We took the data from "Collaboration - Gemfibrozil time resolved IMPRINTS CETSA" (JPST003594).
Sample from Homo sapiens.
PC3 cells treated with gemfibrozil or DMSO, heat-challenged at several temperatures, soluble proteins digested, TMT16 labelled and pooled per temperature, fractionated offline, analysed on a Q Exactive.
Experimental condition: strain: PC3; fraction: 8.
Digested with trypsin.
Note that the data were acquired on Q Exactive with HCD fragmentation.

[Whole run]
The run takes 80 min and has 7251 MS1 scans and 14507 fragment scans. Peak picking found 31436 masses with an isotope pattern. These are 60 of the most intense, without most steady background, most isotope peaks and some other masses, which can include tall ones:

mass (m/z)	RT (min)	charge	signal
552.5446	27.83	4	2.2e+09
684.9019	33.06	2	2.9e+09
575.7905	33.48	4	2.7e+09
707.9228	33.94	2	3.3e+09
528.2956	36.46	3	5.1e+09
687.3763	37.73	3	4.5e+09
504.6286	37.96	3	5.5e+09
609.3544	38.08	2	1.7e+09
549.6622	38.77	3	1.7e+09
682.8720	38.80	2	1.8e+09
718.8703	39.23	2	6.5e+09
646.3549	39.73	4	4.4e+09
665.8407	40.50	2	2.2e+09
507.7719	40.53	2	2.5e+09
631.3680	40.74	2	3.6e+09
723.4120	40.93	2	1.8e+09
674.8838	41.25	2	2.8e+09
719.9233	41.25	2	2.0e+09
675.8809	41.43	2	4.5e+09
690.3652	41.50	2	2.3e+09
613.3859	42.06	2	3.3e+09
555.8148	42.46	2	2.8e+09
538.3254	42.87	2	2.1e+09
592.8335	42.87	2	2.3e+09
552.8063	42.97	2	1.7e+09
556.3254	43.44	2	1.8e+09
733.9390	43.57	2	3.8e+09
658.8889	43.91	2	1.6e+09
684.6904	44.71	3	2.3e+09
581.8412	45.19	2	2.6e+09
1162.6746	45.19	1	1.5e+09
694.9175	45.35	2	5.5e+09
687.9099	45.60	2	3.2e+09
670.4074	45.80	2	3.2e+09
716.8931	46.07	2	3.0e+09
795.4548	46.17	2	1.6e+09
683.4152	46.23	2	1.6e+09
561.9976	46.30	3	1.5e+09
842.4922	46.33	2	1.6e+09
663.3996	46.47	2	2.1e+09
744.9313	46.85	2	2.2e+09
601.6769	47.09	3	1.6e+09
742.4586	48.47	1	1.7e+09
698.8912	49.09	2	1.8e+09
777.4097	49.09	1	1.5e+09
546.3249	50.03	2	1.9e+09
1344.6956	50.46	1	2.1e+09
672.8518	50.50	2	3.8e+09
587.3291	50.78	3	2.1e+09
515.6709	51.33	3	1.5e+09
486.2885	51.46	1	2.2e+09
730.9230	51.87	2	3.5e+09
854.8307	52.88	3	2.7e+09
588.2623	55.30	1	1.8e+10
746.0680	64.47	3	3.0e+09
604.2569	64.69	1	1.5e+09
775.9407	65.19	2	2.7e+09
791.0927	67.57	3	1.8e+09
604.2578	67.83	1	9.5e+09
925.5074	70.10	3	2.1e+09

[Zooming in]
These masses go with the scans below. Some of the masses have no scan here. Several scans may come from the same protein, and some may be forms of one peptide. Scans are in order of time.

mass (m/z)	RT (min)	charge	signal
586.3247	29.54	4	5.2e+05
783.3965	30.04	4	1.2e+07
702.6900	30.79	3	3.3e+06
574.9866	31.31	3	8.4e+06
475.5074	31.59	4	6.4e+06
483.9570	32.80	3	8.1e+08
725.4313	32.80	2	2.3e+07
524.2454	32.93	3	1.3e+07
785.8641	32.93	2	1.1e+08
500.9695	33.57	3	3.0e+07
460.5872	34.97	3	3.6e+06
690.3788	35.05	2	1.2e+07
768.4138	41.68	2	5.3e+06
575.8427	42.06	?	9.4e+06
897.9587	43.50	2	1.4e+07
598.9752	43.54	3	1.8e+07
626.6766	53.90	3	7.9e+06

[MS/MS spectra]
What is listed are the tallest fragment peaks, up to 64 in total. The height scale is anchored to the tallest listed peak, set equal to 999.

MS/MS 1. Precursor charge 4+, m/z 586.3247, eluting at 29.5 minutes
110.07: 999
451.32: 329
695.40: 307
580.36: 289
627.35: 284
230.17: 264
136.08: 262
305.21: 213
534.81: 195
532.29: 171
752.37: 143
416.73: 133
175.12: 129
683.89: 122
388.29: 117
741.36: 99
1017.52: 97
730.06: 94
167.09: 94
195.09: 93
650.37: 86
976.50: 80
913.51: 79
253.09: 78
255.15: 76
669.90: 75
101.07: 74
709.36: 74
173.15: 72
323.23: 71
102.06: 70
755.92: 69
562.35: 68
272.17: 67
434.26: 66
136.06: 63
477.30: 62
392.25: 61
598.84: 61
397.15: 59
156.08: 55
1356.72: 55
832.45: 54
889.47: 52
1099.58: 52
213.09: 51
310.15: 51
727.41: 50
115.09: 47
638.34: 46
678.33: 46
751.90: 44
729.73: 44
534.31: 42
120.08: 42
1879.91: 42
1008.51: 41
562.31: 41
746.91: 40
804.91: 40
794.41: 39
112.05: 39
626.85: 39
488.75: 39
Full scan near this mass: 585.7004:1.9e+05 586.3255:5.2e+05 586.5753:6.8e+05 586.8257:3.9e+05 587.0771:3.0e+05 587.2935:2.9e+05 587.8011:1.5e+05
Proposed peptides:
- (tmtpro)-SK(tmtpro)EDQGLSGHDEK(tmtpro) (very strong)
From: Polyadenylate-binding protein-interacting protein 2B (PAIP2B, Q9ULR5)
Fragment annotation:
101.07: imm. Q
102.06: imm. E
110.07: imm. H
167.09: internal-GH-CO
195.09: internal-GH
253.09: internal-HD
305.21: tag ion
392.25: b1
397.15: internal-SGHD
416.73: y4^2
451.32: y1
477.30: b3^2
488.75: y6^2
534.81: b4^2
562.35: y2-H2O
580.36: y2
598.84: b5^2
627.35: b6^2
683.89: b7^2
695.40: y3
727.41: b8^2
746.91: b9-H2O^2
755.92: b9^2
832.45: y4
889.47: y5
976.50: y6

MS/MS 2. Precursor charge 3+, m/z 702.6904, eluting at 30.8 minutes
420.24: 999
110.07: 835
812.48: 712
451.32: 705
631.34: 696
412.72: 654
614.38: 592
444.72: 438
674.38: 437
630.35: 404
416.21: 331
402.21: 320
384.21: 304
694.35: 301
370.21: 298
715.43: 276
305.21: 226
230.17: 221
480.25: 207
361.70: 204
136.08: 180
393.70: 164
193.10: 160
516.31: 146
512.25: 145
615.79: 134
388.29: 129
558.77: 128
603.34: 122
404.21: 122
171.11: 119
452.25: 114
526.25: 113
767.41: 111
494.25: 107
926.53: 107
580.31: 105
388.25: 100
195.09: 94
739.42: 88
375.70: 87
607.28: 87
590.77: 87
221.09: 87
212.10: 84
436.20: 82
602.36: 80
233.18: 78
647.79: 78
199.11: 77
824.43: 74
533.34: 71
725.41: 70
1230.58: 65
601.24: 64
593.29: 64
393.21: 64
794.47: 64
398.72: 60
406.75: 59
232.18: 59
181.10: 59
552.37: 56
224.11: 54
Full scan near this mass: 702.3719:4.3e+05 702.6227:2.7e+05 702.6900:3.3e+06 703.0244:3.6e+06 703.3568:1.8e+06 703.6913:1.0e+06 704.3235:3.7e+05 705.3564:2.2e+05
Proposed peptides:
- (tmtpro)-M(ox)QNHGYENPTYK(tmtpro) (very strong)
From: Amyloid beta precursor like protein 2 (APLP2, Q06481)
Fragment annotation:
110.07: imm. H
136.08: imm. Y
305.21: tag ion
406.75: y4^2
416.21: b4^2
436.20: b5-NH3^2
444.72: b5^2
451.32: y1
452.25: b1
516.31: b2-CH4SO
526.25: b6^2
580.31: b2
590.77: b7^2
614.38: y2
630.35: b3-CH4SO
647.79: b8^2
694.35: b3
715.43: y3
767.41: b4-CH4SO
794.47: y4-H2O
812.48: y4
824.43: b5-CH4SO
926.53: y5
1230.58: b8-CH4SO

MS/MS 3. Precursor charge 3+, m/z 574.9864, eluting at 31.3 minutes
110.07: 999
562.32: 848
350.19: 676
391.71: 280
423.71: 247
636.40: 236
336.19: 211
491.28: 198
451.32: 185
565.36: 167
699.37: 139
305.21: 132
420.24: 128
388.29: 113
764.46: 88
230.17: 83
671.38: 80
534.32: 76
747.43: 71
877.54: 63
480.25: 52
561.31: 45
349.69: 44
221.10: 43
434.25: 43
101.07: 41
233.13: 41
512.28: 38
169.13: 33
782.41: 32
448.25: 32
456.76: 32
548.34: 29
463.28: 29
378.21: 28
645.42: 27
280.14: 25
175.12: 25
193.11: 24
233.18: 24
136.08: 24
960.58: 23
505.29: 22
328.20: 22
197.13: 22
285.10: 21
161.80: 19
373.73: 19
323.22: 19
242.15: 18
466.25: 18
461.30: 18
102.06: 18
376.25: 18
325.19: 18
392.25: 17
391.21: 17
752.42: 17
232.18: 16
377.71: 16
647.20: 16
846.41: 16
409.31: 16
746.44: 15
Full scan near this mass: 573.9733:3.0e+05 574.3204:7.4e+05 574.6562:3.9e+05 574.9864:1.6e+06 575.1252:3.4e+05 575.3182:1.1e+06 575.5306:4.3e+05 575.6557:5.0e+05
Proposed peptides:
- (tmtpro)-DAAHM(ox)LQANK(tmtpro) (very strong)
From: Sperm-associated antigen 7 (SPAG7, O75391)
Fragment annotation:
101.07: imm. Q
110.07: imm. H
242.15: internal-LQ
280.14: internal-AAH
285.10: internal-HM(ox)
305.21: tag ion
350.19: b4^2
392.25: a1
420.24: b1
423.71: b5^2
451.32: y1
463.28: a2
480.25: b6^2
491.28: b2
534.32: a3
548.34: y2-NH3
562.32: b3
565.36: y2
636.40: y3
671.38: a4
699.37: b4
746.44: y4-H2O
747.43: y4-NH3
764.46: y4
782.41: b5-CH4SO
846.41: b5
877.54: y5
960.58: y6-CH4SO

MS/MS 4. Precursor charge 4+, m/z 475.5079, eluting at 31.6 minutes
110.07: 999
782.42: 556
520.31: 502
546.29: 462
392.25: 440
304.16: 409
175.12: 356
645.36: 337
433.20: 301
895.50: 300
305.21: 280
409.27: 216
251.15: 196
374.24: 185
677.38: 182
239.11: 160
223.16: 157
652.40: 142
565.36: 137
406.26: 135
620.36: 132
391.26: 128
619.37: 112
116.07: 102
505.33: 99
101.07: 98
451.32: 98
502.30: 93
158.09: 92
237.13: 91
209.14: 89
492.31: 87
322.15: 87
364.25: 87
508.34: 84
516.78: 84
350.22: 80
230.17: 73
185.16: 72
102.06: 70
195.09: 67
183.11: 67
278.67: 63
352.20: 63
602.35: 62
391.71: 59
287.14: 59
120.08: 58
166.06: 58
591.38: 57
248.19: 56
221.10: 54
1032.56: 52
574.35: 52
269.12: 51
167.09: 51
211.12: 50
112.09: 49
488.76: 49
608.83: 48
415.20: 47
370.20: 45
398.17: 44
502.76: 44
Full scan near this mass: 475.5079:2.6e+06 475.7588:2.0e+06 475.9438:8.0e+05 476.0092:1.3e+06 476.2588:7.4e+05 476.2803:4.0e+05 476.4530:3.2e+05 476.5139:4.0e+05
Proposed peptides:
- (tmtpro)-SQVM(ox)THLHVIEER (very strong)
From: Amyloid beta precursor like protein 2 (APLP2, Q06481)
Fragment annotation:
101.07: imm. Q
102.06: imm. E
110.07: imm. H
112.09: imm. R-NH3
158.09: y1-NH3
175.12: y1
209.14: internal-HV-CO
211.12: internal-TH-CO
221.10: internal-TH-H2O
223.16: internal-HL-CO
237.13: internal-HV
239.11: internal-TH
251.15: internal-HL
287.14: y2-NH3
304.16: y2
305.21: tag ion
350.22: internal-LHV
352.20: internal-THL
364.25: a1
391.71: y6^2
392.25: b1
415.20: y3-H2O
433.20: y3
492.31: a2
502.30: b2-H2O
502.76: b6^2
516.78: y8^2
520.31: b2
546.29: y4
591.38: a3
602.35: b3-NH3
619.37: b3
645.36: y5
782.42: y6
895.50: y7
1032.56: y8

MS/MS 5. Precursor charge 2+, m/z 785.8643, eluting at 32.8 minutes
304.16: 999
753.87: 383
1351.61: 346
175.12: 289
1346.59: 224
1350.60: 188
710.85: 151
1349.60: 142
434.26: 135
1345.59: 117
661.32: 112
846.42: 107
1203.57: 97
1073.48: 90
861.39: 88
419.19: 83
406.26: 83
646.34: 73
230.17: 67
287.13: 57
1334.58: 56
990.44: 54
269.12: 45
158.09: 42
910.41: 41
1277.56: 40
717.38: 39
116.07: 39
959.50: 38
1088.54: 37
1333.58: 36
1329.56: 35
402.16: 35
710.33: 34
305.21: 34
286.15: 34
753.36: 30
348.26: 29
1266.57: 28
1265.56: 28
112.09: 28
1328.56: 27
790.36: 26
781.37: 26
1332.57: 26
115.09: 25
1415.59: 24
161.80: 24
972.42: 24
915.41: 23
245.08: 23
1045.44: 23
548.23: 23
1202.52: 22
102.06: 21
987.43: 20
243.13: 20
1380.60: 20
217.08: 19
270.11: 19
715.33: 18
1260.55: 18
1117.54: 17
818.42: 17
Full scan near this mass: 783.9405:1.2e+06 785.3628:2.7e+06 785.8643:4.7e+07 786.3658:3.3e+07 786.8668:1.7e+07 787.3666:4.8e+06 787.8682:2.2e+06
Proposed peptides:
- (tmtpro)-EM(ox)EAELEDER (very strong)
From: Myosin-9 (MYH9, P35579)
Fragment annotation:
102.06: imm. E
112.09: imm. R-NH3
158.09: y1-NH3
175.12: y1
217.08: internal-ED-CO
243.13: internal-EL
245.08: internal-ED
286.15: y2-H2O
287.13: y2-NH3
304.16: y2
305.21: tag ion
402.16: y3-NH3
406.26: a1
419.19: y3
434.26: b1
548.23: y4
646.34: b3-CH4SO
661.32: y5
710.33: b3
717.38: b4-CH4SO
753.87: prec-CH4SO^2
781.37: b4
790.36: y6
846.42: b5-CH4SO
861.39: y7
910.41: b5
959.50: b6-CH4SO
972.42: y8-H2O
990.44: y8
1073.48: y9-CH4SO
1088.54: b7-CH4SO
1203.57: b8-CH4SO

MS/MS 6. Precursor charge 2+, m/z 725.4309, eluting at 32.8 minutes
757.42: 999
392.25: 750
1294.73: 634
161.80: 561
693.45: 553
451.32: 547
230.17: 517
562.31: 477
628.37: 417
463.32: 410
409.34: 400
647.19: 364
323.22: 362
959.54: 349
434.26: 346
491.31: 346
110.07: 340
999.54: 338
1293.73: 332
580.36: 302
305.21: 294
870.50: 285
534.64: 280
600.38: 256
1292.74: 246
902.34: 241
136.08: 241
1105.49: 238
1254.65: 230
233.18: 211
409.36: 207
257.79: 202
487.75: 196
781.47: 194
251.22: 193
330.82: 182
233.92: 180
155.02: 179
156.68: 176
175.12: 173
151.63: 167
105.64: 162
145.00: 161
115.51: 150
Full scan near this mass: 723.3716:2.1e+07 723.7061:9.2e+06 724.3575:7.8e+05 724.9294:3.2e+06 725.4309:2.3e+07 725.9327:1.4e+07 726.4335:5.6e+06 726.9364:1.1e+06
Proposed peptides:
- (tmtpro)-SVHELEK(tmtpro) (very strong)
From: Myosin-9 (MYH9, P35579)
Fragment annotation:
110.07: imm. H
305.21: tag ion
392.25: b1
451.32: y1
463.32: a2
491.31: b2
580.36: y2
600.38: a3
628.37: b3
693.45: y3
757.42: b4
870.50: b5
959.54: y5
999.54: b6

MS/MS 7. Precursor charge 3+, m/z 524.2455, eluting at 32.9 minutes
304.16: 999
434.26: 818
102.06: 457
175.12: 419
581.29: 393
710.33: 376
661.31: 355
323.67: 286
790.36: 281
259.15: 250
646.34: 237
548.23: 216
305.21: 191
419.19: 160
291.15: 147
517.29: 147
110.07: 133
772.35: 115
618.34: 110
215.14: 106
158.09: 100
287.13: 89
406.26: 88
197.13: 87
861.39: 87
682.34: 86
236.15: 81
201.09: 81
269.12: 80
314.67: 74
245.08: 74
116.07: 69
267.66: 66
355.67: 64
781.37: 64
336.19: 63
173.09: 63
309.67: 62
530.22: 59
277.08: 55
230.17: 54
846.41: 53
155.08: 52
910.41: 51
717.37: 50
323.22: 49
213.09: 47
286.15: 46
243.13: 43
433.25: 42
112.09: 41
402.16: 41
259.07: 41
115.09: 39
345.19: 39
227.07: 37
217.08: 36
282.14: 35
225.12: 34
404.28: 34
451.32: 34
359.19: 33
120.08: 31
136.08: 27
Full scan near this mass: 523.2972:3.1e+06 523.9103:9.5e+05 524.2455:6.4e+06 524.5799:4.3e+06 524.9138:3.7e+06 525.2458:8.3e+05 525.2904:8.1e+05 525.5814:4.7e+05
The same neutral mass as scan 5, in a different charge state and at about the same time. The peaks in common include scan 5's b5, y1, y2, y3, y4, y5, y6 and y7.
Proposed peptides:
- (tmtpro)-EM(ox)EAELEDER (very strong)
From: Myosin-9 (MYH9, P35579)
Fragment annotation:
102.06: imm. E
112.09: imm. R-NH3
158.09: y1-NH3
173.09: internal-EA-CO
175.12: y1
201.09: internal-EA
215.14: internal-EL-CO
217.08: internal-ED-CO
225.12: internal-EL-H2O
227.07: internal-ED-H2O
243.13: internal-EL
245.08: internal-ED
259.07: internal-M(ox)E-H2O
277.08: internal-M(ox)E
286.15: y2-H2O
287.13: y2-NH3
304.16: y2
305.21: tag ion
402.16: y3-NH3
406.26: a1
419.19: y3
434.26: b1
517.29: b2-CH4SO
530.22: y4-H2O
548.23: y4
581.29: b2
646.34: b3-CH4SO
661.31: y5
682.34: a3
710.33: b3
717.37: b4-CH4SO
772.35: y6-H2O
781.37: b4
790.36: y6
846.41: b5-CH4SO
861.39: y7
910.41: b5

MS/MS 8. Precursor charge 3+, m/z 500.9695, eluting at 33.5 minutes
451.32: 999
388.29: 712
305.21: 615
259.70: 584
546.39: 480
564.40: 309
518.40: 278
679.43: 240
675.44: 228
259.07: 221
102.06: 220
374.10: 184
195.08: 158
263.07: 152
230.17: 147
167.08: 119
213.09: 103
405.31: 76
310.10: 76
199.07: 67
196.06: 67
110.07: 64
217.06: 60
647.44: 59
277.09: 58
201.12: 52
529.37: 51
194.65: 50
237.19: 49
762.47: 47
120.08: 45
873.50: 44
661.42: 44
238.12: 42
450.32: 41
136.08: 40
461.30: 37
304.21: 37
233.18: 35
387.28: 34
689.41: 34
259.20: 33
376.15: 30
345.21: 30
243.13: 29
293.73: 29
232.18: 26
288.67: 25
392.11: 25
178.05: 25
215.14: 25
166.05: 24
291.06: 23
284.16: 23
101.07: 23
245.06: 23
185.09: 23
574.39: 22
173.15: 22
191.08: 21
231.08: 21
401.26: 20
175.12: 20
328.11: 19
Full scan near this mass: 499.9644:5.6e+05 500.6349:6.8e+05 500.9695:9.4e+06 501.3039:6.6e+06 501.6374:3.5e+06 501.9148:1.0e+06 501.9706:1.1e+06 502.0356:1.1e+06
Proposed peptides:
- K(tmtpro)LEM(ox)DLK(tmtpro) (moderate)
From: Myosin-9 (MYH9, P35579), if the peptide is right
Fragment annotation:
102.06: imm. E
305.21: tag ion
374.10: internal-EM(ox)D-H2O
376.15: internal-M(ox)DL
392.11: internal-EM(ox)D
405.31: a1
451.32: y1
518.40: a2
529.37: b2-NH3
546.39: b2
564.40: y2
647.44: a3
661.42: y3-H2O
675.44: b3
679.43: y3
762.47: y4-CH4SO
873.50: b5-CH4SO

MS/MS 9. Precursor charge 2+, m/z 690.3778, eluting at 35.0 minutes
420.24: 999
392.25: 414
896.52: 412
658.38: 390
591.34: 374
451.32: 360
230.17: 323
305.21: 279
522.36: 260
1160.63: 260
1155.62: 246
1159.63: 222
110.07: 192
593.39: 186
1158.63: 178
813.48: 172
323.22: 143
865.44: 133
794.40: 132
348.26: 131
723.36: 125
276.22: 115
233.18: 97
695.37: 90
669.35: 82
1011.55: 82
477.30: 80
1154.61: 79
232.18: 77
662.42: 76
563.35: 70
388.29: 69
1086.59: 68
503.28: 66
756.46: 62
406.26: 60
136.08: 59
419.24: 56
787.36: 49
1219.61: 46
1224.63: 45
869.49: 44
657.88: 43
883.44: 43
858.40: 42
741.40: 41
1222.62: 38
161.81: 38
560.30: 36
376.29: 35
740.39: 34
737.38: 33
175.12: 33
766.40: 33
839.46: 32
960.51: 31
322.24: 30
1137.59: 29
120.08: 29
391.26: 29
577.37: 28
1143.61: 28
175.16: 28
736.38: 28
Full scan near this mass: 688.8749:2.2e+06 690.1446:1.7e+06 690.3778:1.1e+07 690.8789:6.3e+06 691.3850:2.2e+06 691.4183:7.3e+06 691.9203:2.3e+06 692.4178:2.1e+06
Proposed peptides:
- (tmtpro)-N(deam)M(ox)GYAAK(tmtpro) (very strong)
From: Charged multivesicular body protein 4b (CHMP4B, Q9H444)
Fragment annotation:
136.08: imm. Y
305.21: tag ion
392.25: a1
420.24: b1
451.32: y1
503.28: b2-CH4SO
522.36: y2
560.30: b3-CH4SO
593.39: y3
658.38: prec-CH4SO^2
723.36: b4-CH4SO
756.46: y4
787.36: b4
794.40: b5-CH4SO
813.48: y5
858.40: b5
865.44: b6-CH4SO
896.52: y6-CH4SO
960.51: y6

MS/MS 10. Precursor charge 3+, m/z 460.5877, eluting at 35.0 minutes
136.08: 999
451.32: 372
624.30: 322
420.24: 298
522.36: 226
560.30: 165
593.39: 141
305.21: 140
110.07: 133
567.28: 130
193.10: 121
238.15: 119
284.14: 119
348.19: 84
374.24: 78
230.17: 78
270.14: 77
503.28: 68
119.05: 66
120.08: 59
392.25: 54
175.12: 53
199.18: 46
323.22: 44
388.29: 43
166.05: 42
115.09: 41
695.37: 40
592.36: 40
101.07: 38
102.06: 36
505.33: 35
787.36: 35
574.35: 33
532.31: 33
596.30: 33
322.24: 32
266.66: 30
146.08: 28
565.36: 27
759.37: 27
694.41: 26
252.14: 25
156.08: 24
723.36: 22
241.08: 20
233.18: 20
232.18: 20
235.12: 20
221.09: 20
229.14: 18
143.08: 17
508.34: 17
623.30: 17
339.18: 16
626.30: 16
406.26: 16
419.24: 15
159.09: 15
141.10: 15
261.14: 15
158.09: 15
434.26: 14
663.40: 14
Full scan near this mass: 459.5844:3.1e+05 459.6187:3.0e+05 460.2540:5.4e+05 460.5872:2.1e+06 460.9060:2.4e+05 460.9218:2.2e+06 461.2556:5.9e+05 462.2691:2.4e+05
The same neutral mass as scan 9, in a different charge state and at about the same time. Shared peaks include scan 9's b1, b4, y1, y2 and y3.
Proposed peptides:
- (tmtpro)-N(deam)M(ox)GYAAK(tmtpro) (very strong)
From: Charged multivesicular body protein 4b (CHMP4B, Q9H444)
Fragment annotation:
115.09: internal-AA-CO
136.08: imm. Y
143.08: internal-AA
193.10: internal-GY-CO
221.09: internal-GY
305.21: tag ion
392.25: a1
420.24: b1
451.32: y1
503.28: b2-CH4SO
505.33: y2-NH3
522.36: y2
560.30: b3-CH4SO
567.28: b2
593.39: y3
596.30: a3
624.30: b3
723.36: b4-CH4SO
759.37: a4
787.36: b4

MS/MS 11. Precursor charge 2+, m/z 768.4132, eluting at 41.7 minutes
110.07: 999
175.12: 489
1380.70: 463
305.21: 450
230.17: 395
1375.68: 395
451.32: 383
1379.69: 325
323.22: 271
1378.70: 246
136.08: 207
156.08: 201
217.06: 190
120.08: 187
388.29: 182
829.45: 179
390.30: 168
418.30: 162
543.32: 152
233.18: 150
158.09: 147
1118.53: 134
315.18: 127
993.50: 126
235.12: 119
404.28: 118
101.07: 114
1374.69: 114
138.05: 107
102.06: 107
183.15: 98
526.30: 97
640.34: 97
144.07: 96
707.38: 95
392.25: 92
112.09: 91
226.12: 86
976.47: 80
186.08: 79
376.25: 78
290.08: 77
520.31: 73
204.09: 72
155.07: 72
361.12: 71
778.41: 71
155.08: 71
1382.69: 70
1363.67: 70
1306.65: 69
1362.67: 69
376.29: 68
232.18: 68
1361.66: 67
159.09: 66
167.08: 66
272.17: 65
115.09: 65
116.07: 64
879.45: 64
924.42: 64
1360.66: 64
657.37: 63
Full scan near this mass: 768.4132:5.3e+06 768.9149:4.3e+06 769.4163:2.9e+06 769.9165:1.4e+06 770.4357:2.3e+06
Proposed peptides:
- (tmtpro)-IC(cam)EATNPIGTR (very strong)
From: Nectin-1 (NECTIN1, Q15223)
Fragment annotation:
102.06: imm. E
112.09: imm. R-NH3
158.09: y1-NH3
175.12: y1
305.21: tag ion
315.18: y3-H2O
361.12: internal-C(cam)EA
390.30: a1
418.30: b1
526.30: y5-NH3
543.32: y5
640.34: y6-NH3
657.37: y6
707.38: b3
778.41: b4
829.45: y8
879.45: b5
976.47: b6-NH3
993.50: b6
1118.53: y10

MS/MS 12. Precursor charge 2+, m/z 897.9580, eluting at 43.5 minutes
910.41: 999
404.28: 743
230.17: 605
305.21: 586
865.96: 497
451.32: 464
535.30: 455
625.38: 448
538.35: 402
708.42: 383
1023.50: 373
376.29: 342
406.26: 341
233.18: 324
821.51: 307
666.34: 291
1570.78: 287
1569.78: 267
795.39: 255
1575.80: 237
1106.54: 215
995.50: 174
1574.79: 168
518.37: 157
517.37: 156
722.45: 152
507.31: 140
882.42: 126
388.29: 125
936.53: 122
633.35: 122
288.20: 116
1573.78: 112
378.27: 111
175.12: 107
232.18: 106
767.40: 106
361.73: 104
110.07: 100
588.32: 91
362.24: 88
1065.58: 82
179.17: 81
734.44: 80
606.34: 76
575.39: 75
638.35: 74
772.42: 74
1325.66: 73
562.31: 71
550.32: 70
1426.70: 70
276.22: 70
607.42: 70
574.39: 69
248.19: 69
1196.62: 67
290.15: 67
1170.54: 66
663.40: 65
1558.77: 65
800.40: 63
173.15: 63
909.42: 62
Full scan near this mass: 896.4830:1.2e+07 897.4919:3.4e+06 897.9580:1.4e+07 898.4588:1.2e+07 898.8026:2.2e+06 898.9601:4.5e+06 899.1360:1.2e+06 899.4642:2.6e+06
Proposed peptides:
- (tmtpro)-TEMEDLM(ox)SSK(tmtpro) (very strong)
From: Myosin-9 (MYH9, P35579)
Fragment annotation:
305.21: tag ion
378.27: a1
406.26: b1
451.32: y1
507.31: a2
535.30: b2
538.35: y2
625.38: y3
638.35: a3
666.34: b3
708.42: y4-CH4SO
767.40: a4
772.42: y4
795.39: b4
821.51: y5-CH4SO
865.96: prec-CH4SO^2
882.42: a5
910.41: b5
936.53: y6-CH4SO
995.50: a6
1023.50: b6
1065.58: y7-CH4SO
1106.54: b7-CH4SO
1170.54: b7
1196.62: y8-CH4SO
1325.66: y9-CH4SO

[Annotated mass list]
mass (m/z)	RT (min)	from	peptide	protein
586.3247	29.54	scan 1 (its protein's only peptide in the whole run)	(tmtpro)-SK(tmtpro)EDQGLSGHDEK(tmtpro)	PAIP2B (rests on one peptide)
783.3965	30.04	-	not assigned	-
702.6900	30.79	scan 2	(tmtpro)-M(ox)QNHGYENPTYK(tmtpro)	APLP2
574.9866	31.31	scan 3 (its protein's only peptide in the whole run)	(tmtpro)-DAAHM(ox)LQANK(tmtpro)	SPAG7 (rests on one peptide)
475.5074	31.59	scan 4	(tmtpro)-SQVM(ox)THLHVIEER	APLP2
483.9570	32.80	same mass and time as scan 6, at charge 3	(tmtpro)-SVHELEK(tmtpro)	MYH9
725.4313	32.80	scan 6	(tmtpro)-SVHELEK(tmtpro)	MYH9
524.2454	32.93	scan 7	(tmtpro)-EM(ox)EAELEDER	MYH9
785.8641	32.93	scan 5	(tmtpro)-EM(ox)EAELEDER	MYH9
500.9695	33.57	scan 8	K(tmtpro)LEM(ox)DLK(tmtpro) (uncertain)	MYH9, if the peptide is right
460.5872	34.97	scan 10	(tmtpro)-N(deam)M(ox)GYAAK(tmtpro)	CHMP4B
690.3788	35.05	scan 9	(tmtpro)-N(deam)M(ox)GYAAK(tmtpro)	CHMP4B
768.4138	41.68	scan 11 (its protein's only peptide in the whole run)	(tmtpro)-IC(cam)EATNPIGTR	NECTIN1 (rests on one peptide)
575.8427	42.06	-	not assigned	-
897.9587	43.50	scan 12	(tmtpro)-TEMEDLM(ox)SSK(tmtpro)	MYH9
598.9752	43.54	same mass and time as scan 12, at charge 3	(tmtpro)-TEMEDLM(ox)SSK(tmtpro)	MYH9
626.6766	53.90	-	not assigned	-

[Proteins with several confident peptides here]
- Scans 2 and 4: 2 peptides of Amyloid beta precursor like protein 2 (APLP2, Q06481). These scans cover residues 527-539 and 745-756 of its 763 residues.
- Scans 5, 6, 7 and 12: 3 peptides of Myosin-9 (MYH9, P35579). These scans cover residues 1504-1513, 1519-1525 and 1593-1602 of its 1960 residues. Scan 8 may belong here too.